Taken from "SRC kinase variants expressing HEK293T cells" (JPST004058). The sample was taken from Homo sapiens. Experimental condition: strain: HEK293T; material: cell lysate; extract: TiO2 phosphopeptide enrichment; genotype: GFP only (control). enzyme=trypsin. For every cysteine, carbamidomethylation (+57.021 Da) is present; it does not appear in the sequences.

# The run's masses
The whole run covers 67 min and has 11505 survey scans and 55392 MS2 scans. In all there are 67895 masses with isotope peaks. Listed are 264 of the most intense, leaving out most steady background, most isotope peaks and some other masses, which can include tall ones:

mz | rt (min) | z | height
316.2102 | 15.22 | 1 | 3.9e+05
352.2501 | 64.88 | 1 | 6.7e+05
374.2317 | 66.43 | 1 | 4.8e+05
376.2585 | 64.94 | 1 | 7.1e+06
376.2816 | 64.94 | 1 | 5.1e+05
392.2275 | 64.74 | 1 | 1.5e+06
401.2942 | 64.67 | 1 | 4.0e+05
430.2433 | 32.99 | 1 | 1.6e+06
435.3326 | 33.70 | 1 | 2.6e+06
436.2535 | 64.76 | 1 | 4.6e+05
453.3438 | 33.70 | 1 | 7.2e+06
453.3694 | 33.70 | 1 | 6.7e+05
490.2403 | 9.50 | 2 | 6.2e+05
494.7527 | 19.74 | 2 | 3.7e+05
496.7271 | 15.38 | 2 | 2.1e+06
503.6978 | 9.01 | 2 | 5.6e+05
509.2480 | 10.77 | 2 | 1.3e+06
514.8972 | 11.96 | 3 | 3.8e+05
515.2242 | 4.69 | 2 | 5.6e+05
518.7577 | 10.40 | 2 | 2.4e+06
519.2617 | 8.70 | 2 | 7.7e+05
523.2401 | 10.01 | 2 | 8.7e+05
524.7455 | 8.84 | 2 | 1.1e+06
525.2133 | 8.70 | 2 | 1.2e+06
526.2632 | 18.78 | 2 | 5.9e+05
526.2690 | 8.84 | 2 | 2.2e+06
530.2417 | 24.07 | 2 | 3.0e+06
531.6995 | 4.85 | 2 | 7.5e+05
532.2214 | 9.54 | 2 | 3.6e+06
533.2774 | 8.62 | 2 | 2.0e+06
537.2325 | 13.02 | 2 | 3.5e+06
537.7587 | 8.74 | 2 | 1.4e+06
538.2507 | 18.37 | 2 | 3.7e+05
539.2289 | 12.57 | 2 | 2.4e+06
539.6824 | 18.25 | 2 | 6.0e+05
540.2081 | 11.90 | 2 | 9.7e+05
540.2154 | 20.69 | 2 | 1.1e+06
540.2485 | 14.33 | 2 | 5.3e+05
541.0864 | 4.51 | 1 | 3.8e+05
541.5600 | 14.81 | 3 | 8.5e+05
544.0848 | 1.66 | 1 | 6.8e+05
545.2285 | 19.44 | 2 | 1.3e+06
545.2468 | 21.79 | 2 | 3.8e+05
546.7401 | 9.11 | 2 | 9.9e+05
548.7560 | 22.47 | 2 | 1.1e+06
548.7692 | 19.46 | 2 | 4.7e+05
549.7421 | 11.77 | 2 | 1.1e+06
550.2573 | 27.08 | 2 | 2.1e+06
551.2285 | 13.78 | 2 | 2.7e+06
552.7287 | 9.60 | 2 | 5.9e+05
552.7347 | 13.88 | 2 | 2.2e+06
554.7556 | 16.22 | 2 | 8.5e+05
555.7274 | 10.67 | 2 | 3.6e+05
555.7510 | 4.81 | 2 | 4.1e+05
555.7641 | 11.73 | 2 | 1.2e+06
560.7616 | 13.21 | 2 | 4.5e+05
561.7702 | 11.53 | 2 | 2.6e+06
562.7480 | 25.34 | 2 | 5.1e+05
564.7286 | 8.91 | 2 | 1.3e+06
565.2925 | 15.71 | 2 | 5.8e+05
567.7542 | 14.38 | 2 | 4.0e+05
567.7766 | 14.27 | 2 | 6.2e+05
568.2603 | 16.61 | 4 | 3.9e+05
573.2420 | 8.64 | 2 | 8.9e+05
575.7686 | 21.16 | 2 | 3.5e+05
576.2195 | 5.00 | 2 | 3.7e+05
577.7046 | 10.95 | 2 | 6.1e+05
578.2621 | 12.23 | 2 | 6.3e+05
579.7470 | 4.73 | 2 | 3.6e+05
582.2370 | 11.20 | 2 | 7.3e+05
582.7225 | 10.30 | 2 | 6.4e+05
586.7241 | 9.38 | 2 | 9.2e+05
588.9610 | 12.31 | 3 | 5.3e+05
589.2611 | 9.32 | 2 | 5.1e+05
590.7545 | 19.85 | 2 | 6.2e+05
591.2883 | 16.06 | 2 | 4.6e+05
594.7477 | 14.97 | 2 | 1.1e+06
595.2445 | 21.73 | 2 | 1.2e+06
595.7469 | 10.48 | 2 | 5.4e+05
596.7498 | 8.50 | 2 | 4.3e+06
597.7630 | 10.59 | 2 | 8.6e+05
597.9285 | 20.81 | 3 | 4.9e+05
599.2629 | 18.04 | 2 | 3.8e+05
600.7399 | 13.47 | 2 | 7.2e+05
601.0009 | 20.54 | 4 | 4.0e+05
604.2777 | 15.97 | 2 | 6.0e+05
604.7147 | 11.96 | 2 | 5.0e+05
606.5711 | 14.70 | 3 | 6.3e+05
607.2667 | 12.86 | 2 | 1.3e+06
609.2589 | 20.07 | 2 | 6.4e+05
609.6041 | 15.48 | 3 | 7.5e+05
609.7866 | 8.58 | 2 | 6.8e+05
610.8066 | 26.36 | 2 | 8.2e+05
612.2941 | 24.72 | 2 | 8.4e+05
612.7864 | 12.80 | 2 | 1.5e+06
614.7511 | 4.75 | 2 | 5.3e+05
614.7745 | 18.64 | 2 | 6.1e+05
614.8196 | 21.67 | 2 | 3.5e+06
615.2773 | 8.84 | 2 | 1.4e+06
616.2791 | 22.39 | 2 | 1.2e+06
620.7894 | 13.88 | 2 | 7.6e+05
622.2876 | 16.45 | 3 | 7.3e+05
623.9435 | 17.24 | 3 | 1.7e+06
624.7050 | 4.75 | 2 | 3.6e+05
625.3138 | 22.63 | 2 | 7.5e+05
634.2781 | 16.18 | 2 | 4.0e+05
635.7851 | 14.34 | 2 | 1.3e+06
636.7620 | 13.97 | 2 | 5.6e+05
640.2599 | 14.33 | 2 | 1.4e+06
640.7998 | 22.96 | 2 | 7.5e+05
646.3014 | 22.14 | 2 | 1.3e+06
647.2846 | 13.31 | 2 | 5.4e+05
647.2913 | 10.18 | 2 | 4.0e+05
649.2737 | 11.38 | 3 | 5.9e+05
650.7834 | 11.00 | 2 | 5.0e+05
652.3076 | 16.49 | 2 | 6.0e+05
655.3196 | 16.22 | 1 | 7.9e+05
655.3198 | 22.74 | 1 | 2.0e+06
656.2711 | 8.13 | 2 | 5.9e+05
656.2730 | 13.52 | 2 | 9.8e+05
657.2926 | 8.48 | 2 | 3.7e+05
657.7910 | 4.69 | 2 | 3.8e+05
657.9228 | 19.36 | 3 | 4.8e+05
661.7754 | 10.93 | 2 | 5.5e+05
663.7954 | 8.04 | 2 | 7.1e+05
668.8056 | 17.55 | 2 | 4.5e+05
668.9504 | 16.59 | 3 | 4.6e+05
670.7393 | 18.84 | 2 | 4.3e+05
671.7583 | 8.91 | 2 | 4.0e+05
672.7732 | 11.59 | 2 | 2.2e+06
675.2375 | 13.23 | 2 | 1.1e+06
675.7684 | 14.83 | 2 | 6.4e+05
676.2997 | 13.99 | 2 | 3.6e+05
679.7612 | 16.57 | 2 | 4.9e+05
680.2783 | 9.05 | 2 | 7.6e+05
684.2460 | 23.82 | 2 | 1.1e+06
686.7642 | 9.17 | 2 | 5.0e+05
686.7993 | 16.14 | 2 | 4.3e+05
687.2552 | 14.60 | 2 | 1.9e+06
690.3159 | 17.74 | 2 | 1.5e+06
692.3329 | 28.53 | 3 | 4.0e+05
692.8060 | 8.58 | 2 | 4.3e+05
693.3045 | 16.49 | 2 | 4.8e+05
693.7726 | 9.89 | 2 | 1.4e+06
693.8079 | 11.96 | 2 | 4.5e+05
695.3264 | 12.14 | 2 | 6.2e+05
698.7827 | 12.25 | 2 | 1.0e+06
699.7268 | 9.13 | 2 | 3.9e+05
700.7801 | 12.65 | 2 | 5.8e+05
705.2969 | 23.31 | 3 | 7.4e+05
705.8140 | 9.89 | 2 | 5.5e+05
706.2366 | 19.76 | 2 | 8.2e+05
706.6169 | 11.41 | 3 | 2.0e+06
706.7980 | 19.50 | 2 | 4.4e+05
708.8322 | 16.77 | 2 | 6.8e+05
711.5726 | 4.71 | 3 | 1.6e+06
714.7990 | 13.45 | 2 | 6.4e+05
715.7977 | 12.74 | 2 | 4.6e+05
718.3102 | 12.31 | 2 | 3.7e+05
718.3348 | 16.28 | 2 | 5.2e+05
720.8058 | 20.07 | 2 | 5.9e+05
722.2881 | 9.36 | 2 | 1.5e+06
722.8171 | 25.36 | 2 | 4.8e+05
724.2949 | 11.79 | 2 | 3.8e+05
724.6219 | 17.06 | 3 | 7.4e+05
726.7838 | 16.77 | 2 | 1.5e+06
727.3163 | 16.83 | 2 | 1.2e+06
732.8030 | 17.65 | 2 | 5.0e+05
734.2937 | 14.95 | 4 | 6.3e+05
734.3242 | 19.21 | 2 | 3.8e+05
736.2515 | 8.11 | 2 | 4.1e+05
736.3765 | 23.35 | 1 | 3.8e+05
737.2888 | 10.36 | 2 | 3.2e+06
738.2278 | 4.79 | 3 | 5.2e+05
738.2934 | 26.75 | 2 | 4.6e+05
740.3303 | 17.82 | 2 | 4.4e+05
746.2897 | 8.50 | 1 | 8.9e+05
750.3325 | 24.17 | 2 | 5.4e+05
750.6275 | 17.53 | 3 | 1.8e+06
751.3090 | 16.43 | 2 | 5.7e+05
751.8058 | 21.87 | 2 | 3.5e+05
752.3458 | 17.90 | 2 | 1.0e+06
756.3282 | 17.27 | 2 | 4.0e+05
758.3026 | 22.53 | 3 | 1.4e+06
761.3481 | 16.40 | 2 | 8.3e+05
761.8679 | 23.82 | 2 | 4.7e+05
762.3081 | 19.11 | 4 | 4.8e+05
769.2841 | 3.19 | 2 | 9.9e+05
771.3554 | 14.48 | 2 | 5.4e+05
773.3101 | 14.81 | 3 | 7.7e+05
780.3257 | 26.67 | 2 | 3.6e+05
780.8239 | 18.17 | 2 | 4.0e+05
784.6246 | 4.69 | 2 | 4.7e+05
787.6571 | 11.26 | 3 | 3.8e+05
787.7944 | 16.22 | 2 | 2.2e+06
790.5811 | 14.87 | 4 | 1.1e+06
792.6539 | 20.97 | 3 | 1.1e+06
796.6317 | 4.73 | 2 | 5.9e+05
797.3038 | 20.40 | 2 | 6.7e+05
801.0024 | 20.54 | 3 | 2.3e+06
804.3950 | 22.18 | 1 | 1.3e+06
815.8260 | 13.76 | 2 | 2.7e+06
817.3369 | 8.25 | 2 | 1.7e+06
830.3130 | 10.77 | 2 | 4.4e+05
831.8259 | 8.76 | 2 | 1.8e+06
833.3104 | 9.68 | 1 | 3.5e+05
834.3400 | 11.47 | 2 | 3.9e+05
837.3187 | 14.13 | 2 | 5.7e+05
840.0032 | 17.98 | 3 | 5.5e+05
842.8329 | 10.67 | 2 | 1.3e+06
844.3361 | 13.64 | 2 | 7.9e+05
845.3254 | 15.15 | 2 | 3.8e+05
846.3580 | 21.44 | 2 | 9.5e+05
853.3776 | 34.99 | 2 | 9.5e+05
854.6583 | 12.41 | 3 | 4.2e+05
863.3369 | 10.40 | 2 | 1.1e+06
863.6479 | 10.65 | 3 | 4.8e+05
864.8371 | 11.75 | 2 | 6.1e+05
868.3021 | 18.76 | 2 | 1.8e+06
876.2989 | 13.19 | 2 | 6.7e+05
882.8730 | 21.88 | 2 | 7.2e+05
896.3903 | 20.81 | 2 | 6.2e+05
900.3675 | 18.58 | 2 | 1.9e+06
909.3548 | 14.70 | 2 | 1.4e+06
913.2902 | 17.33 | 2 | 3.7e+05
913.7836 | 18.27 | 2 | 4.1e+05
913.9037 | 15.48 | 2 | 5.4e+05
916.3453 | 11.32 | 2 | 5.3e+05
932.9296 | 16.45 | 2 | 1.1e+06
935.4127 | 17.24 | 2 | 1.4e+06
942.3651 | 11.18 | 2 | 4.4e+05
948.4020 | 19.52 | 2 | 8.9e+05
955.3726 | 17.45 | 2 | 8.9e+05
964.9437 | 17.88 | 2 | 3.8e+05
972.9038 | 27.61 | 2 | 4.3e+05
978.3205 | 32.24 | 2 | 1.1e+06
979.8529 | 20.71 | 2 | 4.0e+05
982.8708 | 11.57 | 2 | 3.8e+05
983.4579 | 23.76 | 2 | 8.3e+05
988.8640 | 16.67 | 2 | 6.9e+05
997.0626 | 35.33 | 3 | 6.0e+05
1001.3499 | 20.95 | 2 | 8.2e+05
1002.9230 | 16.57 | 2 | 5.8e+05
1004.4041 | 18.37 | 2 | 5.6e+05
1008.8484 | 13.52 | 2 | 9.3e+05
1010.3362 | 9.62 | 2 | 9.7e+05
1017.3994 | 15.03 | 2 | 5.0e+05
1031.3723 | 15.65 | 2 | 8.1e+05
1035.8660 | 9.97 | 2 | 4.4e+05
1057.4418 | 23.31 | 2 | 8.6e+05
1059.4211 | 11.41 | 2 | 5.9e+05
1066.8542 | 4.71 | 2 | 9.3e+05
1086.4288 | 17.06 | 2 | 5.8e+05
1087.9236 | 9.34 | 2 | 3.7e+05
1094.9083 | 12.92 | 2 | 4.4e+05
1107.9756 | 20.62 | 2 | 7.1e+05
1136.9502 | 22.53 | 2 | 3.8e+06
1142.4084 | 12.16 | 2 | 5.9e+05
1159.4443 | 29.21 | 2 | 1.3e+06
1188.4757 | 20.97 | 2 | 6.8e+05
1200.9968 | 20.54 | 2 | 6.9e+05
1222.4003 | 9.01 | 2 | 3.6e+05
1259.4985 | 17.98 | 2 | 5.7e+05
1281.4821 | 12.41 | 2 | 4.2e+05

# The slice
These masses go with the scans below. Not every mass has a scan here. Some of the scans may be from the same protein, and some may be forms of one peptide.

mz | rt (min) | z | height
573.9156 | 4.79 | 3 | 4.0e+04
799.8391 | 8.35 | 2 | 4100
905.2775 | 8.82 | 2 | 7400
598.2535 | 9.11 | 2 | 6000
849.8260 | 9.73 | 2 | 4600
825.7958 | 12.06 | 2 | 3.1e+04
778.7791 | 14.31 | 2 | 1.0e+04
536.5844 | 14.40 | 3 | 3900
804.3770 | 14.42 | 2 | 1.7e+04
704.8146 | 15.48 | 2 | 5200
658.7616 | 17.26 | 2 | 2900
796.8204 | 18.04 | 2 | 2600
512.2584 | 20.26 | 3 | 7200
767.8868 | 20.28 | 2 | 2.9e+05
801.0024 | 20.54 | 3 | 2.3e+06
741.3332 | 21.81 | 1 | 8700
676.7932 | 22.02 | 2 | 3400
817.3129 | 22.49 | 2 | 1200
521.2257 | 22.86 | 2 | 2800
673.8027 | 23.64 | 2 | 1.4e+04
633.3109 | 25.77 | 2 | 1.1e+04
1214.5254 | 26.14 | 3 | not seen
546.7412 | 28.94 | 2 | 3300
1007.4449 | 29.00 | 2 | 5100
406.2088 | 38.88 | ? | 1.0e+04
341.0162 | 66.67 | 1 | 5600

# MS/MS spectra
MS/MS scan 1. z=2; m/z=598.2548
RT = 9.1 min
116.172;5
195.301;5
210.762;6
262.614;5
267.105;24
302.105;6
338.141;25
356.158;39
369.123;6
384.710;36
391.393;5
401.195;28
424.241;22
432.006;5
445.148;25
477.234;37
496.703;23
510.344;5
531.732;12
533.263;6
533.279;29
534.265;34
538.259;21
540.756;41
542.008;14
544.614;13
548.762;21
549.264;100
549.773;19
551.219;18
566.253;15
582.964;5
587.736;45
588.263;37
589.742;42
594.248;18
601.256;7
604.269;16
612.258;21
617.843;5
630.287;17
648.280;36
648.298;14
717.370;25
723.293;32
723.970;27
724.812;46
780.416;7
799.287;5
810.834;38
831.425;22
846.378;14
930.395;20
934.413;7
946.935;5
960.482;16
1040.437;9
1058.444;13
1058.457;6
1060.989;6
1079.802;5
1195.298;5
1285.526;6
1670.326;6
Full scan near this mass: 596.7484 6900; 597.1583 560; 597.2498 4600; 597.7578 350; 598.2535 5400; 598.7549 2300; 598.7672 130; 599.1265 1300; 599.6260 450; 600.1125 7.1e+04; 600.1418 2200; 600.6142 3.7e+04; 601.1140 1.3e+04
Matches:
* HEAISSQES[+79.9663]K | 0.80
* HEAISS[+79.9663]QESK | 0.05
Too few site-determining ions to place the modification firmly.
Protein: Leucine-rich repeat-containing protein 42 (LRRC42, Q9Y546)
Labelled peaks (best match): 1058.444 y(9), 267.105 b(2), 338.141 b(3), 538.259 b(5), 831.425 y(8)-H3PO4, 960.482 y(9)-H3PO4, 1040.437 y(9)-H2O, 549.264 precursor-H3PO4++, 589.742 precursor-NH3++

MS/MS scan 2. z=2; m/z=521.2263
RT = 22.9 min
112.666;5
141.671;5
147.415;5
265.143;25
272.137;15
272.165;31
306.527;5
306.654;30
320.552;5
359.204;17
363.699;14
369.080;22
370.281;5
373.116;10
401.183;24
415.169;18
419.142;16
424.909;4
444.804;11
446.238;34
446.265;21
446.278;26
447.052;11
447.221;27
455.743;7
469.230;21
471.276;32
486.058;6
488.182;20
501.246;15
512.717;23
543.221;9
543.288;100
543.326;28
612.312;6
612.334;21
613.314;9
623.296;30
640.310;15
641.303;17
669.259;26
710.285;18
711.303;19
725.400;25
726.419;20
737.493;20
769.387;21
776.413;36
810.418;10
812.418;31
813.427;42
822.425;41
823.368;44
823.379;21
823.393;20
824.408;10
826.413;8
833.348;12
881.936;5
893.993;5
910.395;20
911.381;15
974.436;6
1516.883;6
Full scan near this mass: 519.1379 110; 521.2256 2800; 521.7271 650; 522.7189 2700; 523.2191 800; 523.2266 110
Matches:
* MSLS[+79.9663]PSSPR | 0.99
Protein: Ankyrin repeat and LEM domain-containing protein 2 (ANKLE2, Q86XL3)
Labelled peaks: 359.204 y(3), 446.238 y(4), 543.288 y(5), 710.285 y(6), 823.368 y(7), 910.395 y(8), 612.312 y(6)-H3PO4, 306.654 y(6)-H3PO4++, 725.400 y(7)-H3PO4, 812.418 y(8)-H3PO4, 401.183 b(4)-H3PO4, 512.717 precursor-NH3++

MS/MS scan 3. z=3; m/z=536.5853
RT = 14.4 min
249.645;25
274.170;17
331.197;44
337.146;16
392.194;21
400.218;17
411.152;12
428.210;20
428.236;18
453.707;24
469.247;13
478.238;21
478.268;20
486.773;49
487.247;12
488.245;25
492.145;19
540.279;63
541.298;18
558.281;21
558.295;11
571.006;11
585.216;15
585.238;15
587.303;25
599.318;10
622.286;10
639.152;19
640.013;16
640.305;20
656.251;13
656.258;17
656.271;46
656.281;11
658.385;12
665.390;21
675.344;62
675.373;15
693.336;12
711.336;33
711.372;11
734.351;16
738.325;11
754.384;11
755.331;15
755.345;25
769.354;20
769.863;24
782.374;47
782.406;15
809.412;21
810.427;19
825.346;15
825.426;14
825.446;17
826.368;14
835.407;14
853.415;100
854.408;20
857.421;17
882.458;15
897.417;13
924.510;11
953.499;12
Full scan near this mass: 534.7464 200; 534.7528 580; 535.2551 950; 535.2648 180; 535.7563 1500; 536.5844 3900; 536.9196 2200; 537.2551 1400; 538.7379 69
Matches:
* AAERPGEAAVASS[+79.9663]PSK | 0.85
Protein: Myristoylated alanine-rich C-kinase substrate (MARCKS, P29966)
Labelled peaks: 331.197 y(3), 585.238 y(5), 656.271 y(6), 755.331 y(7), 826.368 y(8), 897.417 y(9), 711.336 b(7), 782.374 b(8), 853.415 b(9), 400.218 y(4)-H3PO4, 487.247 y(5)-H3PO4, 558.295 y(6)-H3PO4, 693.336 b(7)-H2O, 835.407 b(9)-H2O, 754.384 a(8)

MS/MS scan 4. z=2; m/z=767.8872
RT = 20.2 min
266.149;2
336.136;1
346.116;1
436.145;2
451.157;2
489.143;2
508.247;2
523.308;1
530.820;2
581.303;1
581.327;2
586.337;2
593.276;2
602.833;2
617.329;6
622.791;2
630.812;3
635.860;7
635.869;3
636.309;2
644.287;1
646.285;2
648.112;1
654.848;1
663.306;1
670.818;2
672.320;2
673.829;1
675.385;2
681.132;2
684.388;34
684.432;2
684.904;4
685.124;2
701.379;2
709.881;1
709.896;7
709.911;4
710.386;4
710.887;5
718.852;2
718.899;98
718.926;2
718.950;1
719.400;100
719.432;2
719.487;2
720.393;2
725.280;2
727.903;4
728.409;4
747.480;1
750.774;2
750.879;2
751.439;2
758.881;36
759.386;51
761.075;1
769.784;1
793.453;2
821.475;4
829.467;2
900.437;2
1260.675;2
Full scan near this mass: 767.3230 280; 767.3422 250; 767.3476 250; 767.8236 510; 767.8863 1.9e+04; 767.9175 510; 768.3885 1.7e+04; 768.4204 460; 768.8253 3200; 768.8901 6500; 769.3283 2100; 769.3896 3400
Matches:
* S[+79.9663]PVSTRPLPSASQK | 0.98
Protein: Protein LSM14 homolog A (LSM14A, Q8ND56)
Labelled peaks: 617.329 y(6), 635.860 y(12)++, 684.388 y(13)++, 451.157 b(4), 508.247 b(9)++, 630.812 b(12)++, 675.385 y(13)-H2O++, 266.149 b(3)-H3PO4, 346.116 b(3)-H2O, 900.437 b(8)-H2O, 336.136 a(3), 718.899 precursor-H3PO4++, 758.881 precursor-H2O++, 759.386 precursor-NH3++, 719.400 precursor-H3PO4++ isotope

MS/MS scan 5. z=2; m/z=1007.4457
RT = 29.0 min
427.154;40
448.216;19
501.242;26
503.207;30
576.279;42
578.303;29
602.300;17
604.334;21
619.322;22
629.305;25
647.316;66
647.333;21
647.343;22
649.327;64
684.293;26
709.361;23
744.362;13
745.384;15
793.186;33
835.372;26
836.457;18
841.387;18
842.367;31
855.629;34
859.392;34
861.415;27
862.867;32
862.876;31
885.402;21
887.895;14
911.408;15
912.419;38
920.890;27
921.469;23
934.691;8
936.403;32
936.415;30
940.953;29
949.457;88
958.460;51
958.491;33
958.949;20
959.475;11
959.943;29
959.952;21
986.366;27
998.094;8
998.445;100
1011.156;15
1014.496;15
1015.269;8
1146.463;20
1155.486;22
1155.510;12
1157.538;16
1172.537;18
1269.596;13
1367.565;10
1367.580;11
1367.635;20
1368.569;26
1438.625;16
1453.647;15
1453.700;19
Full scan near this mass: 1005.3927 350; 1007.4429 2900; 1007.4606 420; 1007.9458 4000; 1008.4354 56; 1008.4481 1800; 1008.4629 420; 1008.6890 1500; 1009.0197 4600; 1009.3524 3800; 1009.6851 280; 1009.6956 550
Matches:
* AAFGTQAPDPGS[+79.9663]TESLQEK | 0.35
* AAFGTQAPDPGSTES[+79.9663]LQEK | 0.35
* AAFGTQAPDPGST[+79.9663]ESLQEK | 0.20
Too few site-determining ions to place the modification firmly.
Protein: Serine/threonine-protein kinase ULK1 (ULK1, O75385)
Labelled peaks (best match): 604.334 y(5), 1155.486 y(10), 1367.580 y(12), 684.293 y(12)++, 1438.625 y(13), 862.876 y(16)++, 936.403 y(17)++, 448.216 b(5), 576.279 b(6), 647.316 b(7), 744.362 b(8), 859.392 b(9), 1172.537 y(11)-H3PO4, 1269.596 y(12)-H3PO4, 629.305 b(7)-H2O, 841.387 b(9)-H2O, 842.367 b(9)-NH3, 619.322 a(7), 958.460 precursor-H3PO4++, 998.445 precursor-H2O++

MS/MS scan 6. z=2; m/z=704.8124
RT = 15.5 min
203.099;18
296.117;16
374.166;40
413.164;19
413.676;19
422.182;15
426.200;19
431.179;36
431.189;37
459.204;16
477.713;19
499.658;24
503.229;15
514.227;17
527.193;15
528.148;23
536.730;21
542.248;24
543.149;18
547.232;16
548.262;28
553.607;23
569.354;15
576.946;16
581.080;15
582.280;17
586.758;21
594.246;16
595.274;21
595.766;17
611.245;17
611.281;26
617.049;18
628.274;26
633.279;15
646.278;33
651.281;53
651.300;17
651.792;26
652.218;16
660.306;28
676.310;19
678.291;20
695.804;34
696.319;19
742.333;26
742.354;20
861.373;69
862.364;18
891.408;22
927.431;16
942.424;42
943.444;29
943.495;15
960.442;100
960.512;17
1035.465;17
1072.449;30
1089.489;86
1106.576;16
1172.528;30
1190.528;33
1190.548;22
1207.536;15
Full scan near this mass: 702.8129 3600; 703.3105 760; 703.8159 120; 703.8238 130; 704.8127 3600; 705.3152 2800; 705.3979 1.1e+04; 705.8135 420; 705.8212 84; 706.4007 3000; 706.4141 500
Matches:
* SNTAGSQSQVETEA | 0.99
Protein: Peptidyl-prolyl cis-trans isomerase FKBP4 (FKBP4, Q02790)
Labelled peaks: 548.262 y(5), 676.310 y(6), 891.408 y(8), 1035.465 y(10), 1207.536 y(12), 374.166 b(4), 431.189 b(5), 646.278 b(7), 861.373 b(9), 960.442 b(10), 1089.489 b(11), 1190.528 b(12), 431.179 y(4)-H2O, 628.274 b(7)-H2O, 942.424 b(10)-H2O, 1072.449 b(11)-NH3, 1172.528 b(12)-H2O, 695.804 precursor-H2O++

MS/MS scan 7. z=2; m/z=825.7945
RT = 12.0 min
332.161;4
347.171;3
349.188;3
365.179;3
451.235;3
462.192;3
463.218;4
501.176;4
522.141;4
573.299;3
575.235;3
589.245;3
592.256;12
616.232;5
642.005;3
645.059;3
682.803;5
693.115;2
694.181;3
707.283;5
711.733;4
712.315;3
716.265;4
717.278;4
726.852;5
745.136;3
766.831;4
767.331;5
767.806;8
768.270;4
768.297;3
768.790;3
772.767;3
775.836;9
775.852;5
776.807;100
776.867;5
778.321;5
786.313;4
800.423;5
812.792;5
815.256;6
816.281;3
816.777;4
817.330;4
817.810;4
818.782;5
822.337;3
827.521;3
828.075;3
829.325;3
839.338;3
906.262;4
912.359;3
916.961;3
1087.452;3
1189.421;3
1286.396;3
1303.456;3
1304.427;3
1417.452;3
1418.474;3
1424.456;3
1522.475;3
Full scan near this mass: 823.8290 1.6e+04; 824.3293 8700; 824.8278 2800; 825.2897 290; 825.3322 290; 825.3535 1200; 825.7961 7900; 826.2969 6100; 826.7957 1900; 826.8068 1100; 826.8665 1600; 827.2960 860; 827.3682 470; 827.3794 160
Matches: none found

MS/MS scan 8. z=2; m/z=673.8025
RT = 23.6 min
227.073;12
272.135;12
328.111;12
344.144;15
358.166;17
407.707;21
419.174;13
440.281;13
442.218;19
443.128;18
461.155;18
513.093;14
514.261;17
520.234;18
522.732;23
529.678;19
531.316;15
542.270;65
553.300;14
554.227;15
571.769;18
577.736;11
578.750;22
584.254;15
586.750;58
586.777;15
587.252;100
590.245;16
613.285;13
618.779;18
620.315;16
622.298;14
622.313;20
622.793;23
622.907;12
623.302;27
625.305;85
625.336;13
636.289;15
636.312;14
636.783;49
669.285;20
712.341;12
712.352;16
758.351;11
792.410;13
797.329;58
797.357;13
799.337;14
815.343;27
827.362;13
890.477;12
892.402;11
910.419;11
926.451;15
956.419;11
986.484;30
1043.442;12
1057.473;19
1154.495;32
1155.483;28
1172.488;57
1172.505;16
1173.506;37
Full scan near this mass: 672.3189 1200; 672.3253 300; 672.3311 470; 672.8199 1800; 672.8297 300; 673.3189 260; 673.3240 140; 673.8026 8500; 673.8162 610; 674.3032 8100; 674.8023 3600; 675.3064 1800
Matches:
* ESEDKPEIEDVG | 0.99
Protein: Heat shock protein HSP 90-alpha (HSP90AA1, P07900)
Labelled peaks: 419.174 y(4), 758.351 y(7), 461.155 b(4), 815.343 b(7), 1057.473 b(9), 1172.488 b(10), 586.750 b(10)++, 636.289 b(11)++, 514.261 y(5)-H2O, 328.111 b(3)-H2O, 669.285 b(6)-NH3, 797.329 b(7)-H2O, 910.419 b(8)-H2O, 520.234 b(9)-H2O++, 1154.495 b(10)-H2O, 1155.483 b(10)-NH3, 577.736 b(10)-H2O++, 344.144 internal EDV, 584.254 internal PEIED

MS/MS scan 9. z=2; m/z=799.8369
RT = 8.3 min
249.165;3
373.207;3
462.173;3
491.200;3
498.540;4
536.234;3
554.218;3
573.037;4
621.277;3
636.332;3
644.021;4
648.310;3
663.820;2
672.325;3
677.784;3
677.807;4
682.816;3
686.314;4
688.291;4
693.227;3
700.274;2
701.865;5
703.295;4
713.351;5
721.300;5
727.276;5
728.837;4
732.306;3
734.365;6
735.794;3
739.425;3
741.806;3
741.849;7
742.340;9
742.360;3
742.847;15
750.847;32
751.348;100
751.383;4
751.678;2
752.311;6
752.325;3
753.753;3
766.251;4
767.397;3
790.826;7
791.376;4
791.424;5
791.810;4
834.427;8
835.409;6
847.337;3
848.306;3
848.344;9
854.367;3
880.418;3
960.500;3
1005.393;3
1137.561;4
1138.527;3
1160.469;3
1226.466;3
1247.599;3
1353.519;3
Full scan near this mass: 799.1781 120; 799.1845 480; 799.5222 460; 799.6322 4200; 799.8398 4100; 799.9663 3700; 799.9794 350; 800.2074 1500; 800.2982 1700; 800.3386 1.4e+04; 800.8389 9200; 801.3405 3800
Matches:
* HS[+79.9663]QAQSKPTT[+79.9663]PEK | 0.40
* HSQAQS[+79.9663]KPTT[+79.9663]PEK | 0.40
Too few site-determining ions to place the modification firmly.
Protein: Brefeldin A-inhibited guanine nucleotide-exchange protein 2 (ARFGEF2, Q9Y6D5), if the peptide is right
Labelled peaks (best match): 373.207 y(3), 554.218 y(4), 752.325 y(6), 880.418 y(7), 847.337 b(7), 1226.466 b(10), 621.277 b(6)-H3PO4, 677.784 b(12)-H3PO4++, 750.847 precursor-H3PO4++, 790.826 precursor-H2O++

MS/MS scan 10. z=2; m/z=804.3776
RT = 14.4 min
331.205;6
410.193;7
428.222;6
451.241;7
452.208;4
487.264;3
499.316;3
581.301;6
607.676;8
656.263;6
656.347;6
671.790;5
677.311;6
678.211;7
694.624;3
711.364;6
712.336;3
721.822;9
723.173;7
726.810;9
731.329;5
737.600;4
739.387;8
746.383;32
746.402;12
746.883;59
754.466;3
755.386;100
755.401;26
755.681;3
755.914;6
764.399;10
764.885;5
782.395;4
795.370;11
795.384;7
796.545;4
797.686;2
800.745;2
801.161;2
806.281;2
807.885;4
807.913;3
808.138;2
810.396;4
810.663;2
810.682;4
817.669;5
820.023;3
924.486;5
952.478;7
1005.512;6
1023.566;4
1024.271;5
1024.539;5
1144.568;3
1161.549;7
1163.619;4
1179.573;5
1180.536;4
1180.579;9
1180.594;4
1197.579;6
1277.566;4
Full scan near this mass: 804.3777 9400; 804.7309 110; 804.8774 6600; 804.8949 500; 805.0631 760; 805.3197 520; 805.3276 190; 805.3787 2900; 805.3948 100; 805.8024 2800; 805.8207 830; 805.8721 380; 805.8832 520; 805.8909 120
Matches:
* AAERPGEAAVASSPS[+79.9663]K | 0.20
* AAERPGEAAVASS[+79.9663]PSK | 0.10
Too few site-determining ions to place the modification firmly.
Protein: Myristoylated alanine-rich C-kinase substrate (MARCKS, P29966), if the peptide is right
Labelled peaks (best match): 656.263 y(6), 1180.536 y(12), 428.222 b(4), 782.395 b(8), 952.478 b(10), 1197.579 b(13), 731.329 b(15)++, 1005.512 b(11)-H2O, 1179.573 b(13)-H2O, 1180.579 b(13)-NH3, 924.486 a(10), 755.386 precursor-H3PO4++, 795.370 precursor-H2O++

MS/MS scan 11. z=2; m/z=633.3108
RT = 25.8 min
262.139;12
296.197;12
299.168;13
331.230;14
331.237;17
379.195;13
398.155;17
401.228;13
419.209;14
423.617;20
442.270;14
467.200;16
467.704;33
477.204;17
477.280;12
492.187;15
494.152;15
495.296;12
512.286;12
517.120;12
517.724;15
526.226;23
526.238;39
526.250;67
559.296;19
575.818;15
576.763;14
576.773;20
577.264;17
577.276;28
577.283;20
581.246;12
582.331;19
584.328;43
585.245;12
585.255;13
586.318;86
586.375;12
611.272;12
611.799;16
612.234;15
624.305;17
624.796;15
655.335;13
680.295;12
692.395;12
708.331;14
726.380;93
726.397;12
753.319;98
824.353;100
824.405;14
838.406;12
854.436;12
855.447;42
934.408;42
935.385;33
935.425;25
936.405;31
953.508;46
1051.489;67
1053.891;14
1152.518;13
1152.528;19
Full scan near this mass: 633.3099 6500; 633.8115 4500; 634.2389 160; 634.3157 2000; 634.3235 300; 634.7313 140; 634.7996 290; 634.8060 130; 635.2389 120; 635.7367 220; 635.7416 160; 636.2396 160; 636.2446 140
Matches:
* ITVQAS[+79.9663]PNLDK | 0.99
Protein: Mitogen-activated protein kinase kinase kinase 21 (MAP3K21, Q5TCX8)
Labelled peaks: 262.139 y(2), 586.318 y(5), 753.319 y(6), 824.353 y(7), 1051.489 y(9), 526.250 y(9)++, 1152.528 y(10), 576.773 y(10)++, 442.270 b(4), 680.295 b(6), 655.335 y(6)-H3PO4, 726.380 y(7)-H3PO4, 854.436 y(8)-H3PO4, 934.408 y(8)-H2O, 935.385 y(8)-NH3, 467.704 y(8)-H2O++, 953.508 y(9)-H3PO4, 517.724 y(9)-NH3++, 296.197 b(3)-H2O, 495.296 b(5)-H2O, 582.331 b(6)-H3PO4, 584.328 precursor-H3PO4++, 624.305 precursor-H2O++, 624.796 precursor-NH3++, 492.187 internal S[+79.9663]PNL, 577.276 y(10)++ isotope

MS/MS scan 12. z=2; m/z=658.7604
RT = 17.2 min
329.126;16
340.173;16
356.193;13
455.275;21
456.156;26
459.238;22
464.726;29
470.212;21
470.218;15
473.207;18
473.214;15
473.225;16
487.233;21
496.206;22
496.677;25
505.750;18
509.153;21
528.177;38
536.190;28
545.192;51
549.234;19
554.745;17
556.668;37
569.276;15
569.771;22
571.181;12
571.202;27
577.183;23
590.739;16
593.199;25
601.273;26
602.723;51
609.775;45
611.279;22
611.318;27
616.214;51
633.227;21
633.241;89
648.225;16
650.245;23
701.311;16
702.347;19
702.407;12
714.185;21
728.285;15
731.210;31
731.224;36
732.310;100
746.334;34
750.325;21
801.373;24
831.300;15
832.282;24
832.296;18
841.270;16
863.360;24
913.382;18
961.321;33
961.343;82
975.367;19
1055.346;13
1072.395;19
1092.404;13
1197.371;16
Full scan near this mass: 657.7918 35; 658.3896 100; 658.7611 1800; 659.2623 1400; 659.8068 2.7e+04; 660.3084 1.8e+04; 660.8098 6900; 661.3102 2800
Matches:
* INQMVCNS[+79.9663]DR | 0.99
Protein: Retinoblastoma-associated protein (RB1, P06400)
Labelled peaks: 571.181 y(4), 731.224 y(5), 961.321 y(7), 545.192 y(8)++, 356.193 b(3), 487.233 b(4), 746.334 b(6), 473.207 y(4)-H3PO4, 633.241 y(5)-H3PO4, 714.185 y(5)-NH3, 732.310 y(6)-H3PO4, 863.360 y(7)-H3PO4, 496.206 y(8)-H3PO4++, 536.190 y(8)-H2O++, 470.212 b(4)-NH3, 569.276 b(5)-NH3, 459.238 a(4), 609.775 precursor-H3PO4++, 650.245 precursor-NH3++, 473.214 internal NQMV

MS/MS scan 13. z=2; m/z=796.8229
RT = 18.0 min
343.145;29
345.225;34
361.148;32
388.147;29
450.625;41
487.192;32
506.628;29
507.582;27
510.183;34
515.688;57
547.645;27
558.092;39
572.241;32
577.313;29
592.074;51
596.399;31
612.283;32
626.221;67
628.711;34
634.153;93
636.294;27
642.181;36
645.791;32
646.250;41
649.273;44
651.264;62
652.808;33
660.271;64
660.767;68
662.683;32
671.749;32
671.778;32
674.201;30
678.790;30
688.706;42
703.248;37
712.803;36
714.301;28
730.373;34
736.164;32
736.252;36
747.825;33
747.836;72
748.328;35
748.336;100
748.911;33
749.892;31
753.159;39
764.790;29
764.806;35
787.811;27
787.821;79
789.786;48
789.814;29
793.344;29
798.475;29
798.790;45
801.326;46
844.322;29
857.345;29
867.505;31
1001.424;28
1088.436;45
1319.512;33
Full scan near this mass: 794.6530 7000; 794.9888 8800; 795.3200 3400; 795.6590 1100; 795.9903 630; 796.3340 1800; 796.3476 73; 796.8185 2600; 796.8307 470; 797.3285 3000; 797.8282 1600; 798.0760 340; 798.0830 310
Matches:
* WSSSGSGSGSGSGS[+79.9663]LGR | 0.40
* WSSSGSGSGSGS[+79.9663]GSLGR | 0.35
* WSSSGSGSGS[+79.9663]GSGSLGR | 0.15
Too few site-determining ions to place the modification firmly.
Protein: Palmitoyltransferase ZDHHC18 (ZDHHC18, Q9NUE0)
Labelled peaks (best match): 345.225 y(3), 857.345 y(9), 1001.424 y(11), 1088.436 y(12), 1319.512 y(15), 660.271 y(15)++, 361.148 b(3), 651.264 y(15)-H2O++, 343.145 b(3)-H2O, 487.192 b(5)-H2O, 747.836 precursor-H3PO4++, 787.811 precursor-H2O++, 660.767 y(15)++ isotope, 748.336 precursor-H3PO4++ isotope

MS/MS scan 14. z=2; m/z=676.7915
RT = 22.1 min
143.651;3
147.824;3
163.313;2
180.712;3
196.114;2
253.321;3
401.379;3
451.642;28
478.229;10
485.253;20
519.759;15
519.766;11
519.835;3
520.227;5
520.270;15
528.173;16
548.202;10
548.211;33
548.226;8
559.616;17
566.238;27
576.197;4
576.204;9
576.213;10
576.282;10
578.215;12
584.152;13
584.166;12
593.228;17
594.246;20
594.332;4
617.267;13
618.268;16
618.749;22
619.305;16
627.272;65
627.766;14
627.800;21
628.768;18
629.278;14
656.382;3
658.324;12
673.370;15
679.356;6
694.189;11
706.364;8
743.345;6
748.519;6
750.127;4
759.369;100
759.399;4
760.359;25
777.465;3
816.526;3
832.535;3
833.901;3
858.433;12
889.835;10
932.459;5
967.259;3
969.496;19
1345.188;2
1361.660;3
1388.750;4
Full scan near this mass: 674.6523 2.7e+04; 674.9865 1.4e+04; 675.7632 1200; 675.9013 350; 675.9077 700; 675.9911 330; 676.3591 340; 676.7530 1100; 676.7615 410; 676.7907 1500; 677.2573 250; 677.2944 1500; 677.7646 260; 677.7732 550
Matches: no confident match

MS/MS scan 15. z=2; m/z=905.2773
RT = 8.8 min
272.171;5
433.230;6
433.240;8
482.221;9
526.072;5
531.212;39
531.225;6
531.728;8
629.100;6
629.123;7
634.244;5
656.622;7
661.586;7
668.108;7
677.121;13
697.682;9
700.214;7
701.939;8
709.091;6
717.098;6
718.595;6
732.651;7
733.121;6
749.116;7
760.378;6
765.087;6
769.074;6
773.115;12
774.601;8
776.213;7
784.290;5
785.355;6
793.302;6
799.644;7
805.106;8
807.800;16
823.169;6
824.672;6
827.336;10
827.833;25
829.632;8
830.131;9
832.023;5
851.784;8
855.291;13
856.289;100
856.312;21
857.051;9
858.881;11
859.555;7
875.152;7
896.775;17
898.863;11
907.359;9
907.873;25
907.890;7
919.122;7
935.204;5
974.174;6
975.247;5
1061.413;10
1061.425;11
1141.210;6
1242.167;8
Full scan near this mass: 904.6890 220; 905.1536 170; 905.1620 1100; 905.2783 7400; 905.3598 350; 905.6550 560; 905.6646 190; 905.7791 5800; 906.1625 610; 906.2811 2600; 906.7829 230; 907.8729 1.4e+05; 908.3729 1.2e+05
Matches:
* RSHDSDDS[+79.9663]DY[+79.9663]ASS[+79.9663]K | 0.05
* RSHDS[+79.9663]DDS[+79.9663]DY[+79.9663]ASSK | 0.05
* RSHDS[+79.9663]DDSDY[+79.9663]ASS[+79.9663]K | 0.05
* RS[+79.9663]HDS[+79.9663]DDSDY[+79.9663]ASSK | 0.05
Too few site-determining ions to place the modification firmly.
Protein: G patch domain-containing protein 8 (GPATCH8, Q9UKJ3), if the peptide is right
Labelled peaks (best match): 856.289 precursor-H3PO4++, 896.775 precursor-NH3++

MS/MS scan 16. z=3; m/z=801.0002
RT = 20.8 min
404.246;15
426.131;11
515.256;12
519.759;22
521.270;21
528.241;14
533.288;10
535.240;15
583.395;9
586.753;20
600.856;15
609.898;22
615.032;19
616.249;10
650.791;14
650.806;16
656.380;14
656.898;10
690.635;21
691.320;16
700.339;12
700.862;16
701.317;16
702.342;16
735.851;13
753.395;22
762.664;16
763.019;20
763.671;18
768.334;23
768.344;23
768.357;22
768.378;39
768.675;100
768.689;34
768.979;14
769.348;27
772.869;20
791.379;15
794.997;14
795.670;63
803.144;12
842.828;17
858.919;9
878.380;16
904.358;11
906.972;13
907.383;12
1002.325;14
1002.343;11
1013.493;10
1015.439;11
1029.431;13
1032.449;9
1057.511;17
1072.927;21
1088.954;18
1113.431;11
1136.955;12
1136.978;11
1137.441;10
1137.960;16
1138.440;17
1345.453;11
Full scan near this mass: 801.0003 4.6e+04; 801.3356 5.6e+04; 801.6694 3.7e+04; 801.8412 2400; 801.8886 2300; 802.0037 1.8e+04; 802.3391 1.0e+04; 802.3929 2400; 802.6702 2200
Matches:
* KESEDKPEIEDVGS[+79.9663]DEEEEK | 0.45
Protein: Heat shock protein HSP 90-alpha (HSP90AA1, P07900), if the peptide is right
Labelled peaks: 1002.325 y(8), 1345.453 y(11), 842.828 y(14)++, 1136.955 y(19)++, 650.806 b(11)++, 700.339 b(12)++, 904.358 y(8)-H3PO4, 519.759 b(9)-H2O++, 691.320 b(12)-H2O++, 768.344 precursor-H3PO4+++, 794.997 precursor-H2O+++

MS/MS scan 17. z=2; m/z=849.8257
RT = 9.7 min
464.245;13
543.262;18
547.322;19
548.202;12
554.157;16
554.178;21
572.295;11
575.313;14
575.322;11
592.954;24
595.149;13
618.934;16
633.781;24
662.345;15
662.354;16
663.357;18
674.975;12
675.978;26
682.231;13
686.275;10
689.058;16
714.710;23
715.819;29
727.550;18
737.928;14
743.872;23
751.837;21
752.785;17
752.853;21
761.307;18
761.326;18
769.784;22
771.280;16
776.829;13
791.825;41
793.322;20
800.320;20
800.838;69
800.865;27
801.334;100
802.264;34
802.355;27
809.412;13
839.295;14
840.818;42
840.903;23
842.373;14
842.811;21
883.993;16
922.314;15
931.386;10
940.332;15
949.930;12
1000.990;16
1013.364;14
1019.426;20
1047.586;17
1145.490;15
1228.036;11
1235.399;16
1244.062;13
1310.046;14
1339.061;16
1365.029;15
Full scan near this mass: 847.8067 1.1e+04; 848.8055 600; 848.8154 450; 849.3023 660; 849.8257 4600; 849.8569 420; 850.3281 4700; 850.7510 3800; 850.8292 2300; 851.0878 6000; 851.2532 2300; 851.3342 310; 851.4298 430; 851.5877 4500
Matches:
* RDS[+79.9663]DAGSST[+79.9663]PTTSTR | 0.40
* RDS[+79.9663]DAGSS[+79.9663]TPTTSTR | 0.25
* RDS[+79.9663]DAGS[+79.9663]STPTTSTR | 0.15
Too few site-determining ions to place the modification firmly.
Protein: SWI/SNF-related matrix-associated actin-dependent regulator of chromatin subfamily A member 4 (SMARCA4, P51532)
Labelled peaks (best match): 464.245 y(4), 662.345 y(6), 1145.490 y(11), 554.157 b(4), 682.231 b(6), 1235.399 b(11), 800.838 precursor-H3PO4++, 840.818 precursor-H2O++, 801.334 precursor-H3PO4++ isotope

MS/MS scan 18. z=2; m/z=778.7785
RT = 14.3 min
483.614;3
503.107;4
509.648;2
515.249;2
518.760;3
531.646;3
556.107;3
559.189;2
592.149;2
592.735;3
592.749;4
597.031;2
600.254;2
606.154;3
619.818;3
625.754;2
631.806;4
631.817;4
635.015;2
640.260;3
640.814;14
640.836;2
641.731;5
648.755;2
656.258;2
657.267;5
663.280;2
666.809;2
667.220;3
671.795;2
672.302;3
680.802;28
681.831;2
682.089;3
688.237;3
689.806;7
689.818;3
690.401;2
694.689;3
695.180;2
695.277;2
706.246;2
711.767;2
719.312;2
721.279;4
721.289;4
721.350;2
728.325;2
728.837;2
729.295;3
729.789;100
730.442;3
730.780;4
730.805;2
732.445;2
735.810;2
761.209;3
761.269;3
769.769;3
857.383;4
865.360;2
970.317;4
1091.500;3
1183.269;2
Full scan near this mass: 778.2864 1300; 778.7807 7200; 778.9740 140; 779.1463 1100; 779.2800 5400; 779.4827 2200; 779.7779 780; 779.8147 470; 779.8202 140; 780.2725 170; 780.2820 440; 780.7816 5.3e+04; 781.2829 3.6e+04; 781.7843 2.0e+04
Matches:
* S[+79.9663]RS[+79.9663]TTAHS[+79.9663]WQR | 0.25
* S[+79.9663]RST[+79.9663]TAHS[+79.9663]WQR | 0.10
Too few site-determining ions to place the modification firmly.
Protein: G patch domain-containing protein 8 (GPATCH8, Q9UKJ3), if the peptide is right
Labelled peaks (best match): 656.258 y(4), 695.277 y(10)++, 592.149 b(4), 970.317 b(8)-H3PO4, 729.789 precursor-H3PO4++, 769.769 precursor-H2O++

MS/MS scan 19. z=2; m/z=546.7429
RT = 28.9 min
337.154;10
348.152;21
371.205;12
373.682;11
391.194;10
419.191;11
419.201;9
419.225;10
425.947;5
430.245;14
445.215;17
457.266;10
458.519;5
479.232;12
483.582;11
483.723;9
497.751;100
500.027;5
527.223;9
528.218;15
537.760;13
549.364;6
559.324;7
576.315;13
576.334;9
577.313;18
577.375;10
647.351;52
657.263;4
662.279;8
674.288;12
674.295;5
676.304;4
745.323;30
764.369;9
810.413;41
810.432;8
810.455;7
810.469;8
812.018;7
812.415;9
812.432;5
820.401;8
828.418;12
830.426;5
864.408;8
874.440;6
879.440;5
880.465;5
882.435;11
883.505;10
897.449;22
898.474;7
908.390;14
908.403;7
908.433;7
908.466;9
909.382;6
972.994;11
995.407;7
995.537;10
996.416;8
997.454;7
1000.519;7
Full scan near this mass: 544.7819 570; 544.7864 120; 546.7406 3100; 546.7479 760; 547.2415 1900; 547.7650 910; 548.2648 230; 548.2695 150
Matches:
* PSYAFGS[+79.9663]VGK | 0.99
Protein: Peptidyl-prolyl cis-trans isomerase FKBP4 (FKBP4, Q02790)
Labelled peaks: 527.223 y(5), 674.288 y(6), 745.323 y(7), 908.390 y(8), 995.407 y(9), 348.152 b(3), 419.191 b(4), 576.315 y(6)-H3PO4, 657.263 y(6)-NH3, 647.351 y(7)-H3PO4, 810.413 y(8)-H3PO4, 897.449 y(9)-H3PO4, 391.194 a(4), 497.751 precursor-H3PO4++, 996.416 y(9) isotope

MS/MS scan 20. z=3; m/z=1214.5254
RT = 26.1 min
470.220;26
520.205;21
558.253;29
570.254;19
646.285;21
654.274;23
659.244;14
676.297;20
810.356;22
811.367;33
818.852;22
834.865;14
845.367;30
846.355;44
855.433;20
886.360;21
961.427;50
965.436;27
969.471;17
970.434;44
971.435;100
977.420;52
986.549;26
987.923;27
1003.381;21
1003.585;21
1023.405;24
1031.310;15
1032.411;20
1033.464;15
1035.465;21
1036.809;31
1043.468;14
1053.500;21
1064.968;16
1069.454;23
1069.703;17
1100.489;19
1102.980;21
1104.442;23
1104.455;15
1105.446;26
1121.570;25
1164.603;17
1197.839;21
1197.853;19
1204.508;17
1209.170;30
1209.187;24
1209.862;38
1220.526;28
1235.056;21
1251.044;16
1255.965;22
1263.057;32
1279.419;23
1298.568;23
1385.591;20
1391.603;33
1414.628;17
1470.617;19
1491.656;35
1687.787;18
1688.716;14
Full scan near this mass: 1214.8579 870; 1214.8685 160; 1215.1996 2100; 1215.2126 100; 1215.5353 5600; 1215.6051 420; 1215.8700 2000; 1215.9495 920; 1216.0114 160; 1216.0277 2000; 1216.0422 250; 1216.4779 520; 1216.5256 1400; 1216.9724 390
Matches: no reliable match

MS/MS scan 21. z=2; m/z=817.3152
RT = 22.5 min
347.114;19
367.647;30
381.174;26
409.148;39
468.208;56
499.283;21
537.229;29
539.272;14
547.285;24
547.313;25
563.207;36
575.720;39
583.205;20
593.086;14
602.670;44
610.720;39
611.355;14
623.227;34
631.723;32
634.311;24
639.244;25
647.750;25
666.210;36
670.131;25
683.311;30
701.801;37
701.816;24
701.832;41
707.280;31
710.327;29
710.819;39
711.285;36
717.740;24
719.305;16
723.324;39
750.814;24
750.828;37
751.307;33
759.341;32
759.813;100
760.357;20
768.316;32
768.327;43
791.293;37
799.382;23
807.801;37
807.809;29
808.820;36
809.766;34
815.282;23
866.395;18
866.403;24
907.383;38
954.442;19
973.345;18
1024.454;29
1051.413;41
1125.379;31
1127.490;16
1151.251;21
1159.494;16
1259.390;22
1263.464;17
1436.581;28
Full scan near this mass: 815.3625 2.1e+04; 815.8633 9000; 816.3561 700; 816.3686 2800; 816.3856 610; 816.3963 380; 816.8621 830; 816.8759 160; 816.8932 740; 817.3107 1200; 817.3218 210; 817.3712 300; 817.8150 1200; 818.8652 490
Matches:
* QLS[+79.9663]SSSS[+79.9663]YSGDISR | 0.55
* QLSS[+79.9663]SSS[+79.9663]YSGDISR | 0.10
* QLS[+79.9663]SSSSYS[+79.9663]GDISR | 0.10
* QLSSS[+79.9663]SS[+79.9663]YSGDISR | 0.05
Too few site-determining ions to place the modification firmly.
Protein: Multidrug resistance-associated protein 1 (ABCC1, P33527), if the peptide is right
Labelled peaks (best match): 547.285 y(5), 634.311 y(6), 1051.413 y(9), 409.148 b(3), 583.205 b(5), 1259.390 b(11), 866.403 y(8)-H3PO4, 1127.490 y(11)-H3PO4, 647.750 y(12)-H3PO4++, 768.327 precursor-H3PO4++

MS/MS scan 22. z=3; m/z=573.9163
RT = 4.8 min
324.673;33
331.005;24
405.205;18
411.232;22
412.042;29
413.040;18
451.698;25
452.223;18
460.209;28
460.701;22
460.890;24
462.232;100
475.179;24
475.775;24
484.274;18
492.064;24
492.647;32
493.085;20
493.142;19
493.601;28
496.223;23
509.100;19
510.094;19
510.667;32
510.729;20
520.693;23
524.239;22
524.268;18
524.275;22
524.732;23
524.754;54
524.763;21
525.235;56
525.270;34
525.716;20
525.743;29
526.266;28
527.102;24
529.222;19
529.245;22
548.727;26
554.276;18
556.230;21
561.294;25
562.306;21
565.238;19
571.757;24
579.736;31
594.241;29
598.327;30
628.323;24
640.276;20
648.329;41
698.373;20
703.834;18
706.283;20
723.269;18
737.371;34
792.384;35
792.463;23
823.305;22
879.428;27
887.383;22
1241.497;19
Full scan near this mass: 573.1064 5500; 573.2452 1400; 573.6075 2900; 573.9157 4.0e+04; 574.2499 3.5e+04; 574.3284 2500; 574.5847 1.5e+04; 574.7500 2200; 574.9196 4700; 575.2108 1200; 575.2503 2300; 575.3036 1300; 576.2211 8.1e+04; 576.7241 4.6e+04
Matches:
* RTNS[+79.9663]TGGSSGSSVGGGSGK | 0.40
* RTNST[+79.9663]GGSSGSSVGGGSGK | 0.20
* RTNSTGGS[+79.9663]SGSSVGGGSGK | 0.15
* RT[+79.9663]NSTGGSSGSSVGGGSGK | 0.10
Too few site-determining ions to place the modification firmly.
Protein: ELKS/Rab6-interacting/CAST family member 1 (ERC1, Q8IUD2)
Labelled peaks (best match): 405.205 y(5), 462.232 y(6), 561.294 y(7), 648.329 y(8), 324.673 y(8)++, 792.384 y(10), 879.428 y(11), 723.269 y(17)-NH3++, 823.305 b(8)-H2O, 887.383 b(10)-H3PO4, 1241.497 b(13)-NH3, 706.283 b(16)-H2O++

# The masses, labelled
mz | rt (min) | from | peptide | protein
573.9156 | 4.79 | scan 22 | RTNS[+79.9663]TGGSSGSSVGGGSGK (site uncertain) | ERC1
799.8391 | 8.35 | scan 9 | HS[+79.9663]QAQSKPTT[+79.9663]PEK (only a guess) | ARFGEF2, if the peptide is right
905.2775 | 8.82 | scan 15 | RSHDSDDS[+79.9663]DY[+79.9663]ASS[+79.9663]K (only a guess) | GPATCH8, if the peptide is right
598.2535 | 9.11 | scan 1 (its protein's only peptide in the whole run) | HEAISSQES[+79.9663]K (site uncertain) | LRRC42 (rests on one peptide)
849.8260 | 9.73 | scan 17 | RDS[+79.9663]DAGSST[+79.9663]PTTSTR (site uncertain) | SMARCA4
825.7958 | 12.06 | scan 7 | unknown | -
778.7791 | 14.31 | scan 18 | S[+79.9663]RS[+79.9663]TTAHS[+79.9663]WQR (only a guess) | GPATCH8, if the peptide is right
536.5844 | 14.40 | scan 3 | AAERPGEAAVASS[+79.9663]PSK | MARCKS
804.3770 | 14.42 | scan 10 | AAERPGEAAVASSPS[+79.9663]K (only a guess) | MARCKS, if the peptide is right
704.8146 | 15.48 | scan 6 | SNTAGSQSQVETEA | FKBP4
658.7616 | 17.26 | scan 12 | INQMVCNS[+79.9663]DR | RB1
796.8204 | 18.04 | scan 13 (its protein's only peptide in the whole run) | WSSSGSGSGSGSGS[+79.9663]LGR (site uncertain) | ZDHHC18 (rests on one peptide)
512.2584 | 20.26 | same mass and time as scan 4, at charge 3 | S[+79.9663]PVSTRPLPSASQK | LSM14A
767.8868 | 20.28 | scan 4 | S[+79.9663]PVSTRPLPSASQK | LSM14A
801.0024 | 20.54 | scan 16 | KESEDKPEIEDVGS[+79.9663]DEEEEK (only a guess) | HSP90AA1, if the peptide is right
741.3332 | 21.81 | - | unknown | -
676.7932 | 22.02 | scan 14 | unknown | -
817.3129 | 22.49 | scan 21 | QLS[+79.9663]SSSS[+79.9663]YSGDISR (uncertain) | ABCC1, if the peptide is right
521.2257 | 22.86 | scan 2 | MSLS[+79.9663]PSSPR | ANKLE2
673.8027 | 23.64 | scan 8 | ESEDKPEIEDVG | HSP90AA1
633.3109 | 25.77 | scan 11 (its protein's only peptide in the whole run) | ITVQAS[+79.9663]PNLDK | MAP3K21 (rests on one peptide)
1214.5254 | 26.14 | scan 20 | unknown | -
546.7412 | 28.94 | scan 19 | PSYAFGS[+79.9663]VGK | FKBP4
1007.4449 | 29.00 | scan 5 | AAFGTQAPDPGS[+79.9663]TESLQEK (site uncertain) | ULK1
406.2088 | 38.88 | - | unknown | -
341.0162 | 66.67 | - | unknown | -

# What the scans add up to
- Scans 6 and 19: 2 peptides of Peptidyl-prolyl cis-trans isomerase FKBP4 (FKBP4, Q02790). These scans cover residues 223-232 and 446-459 of its 459 residues.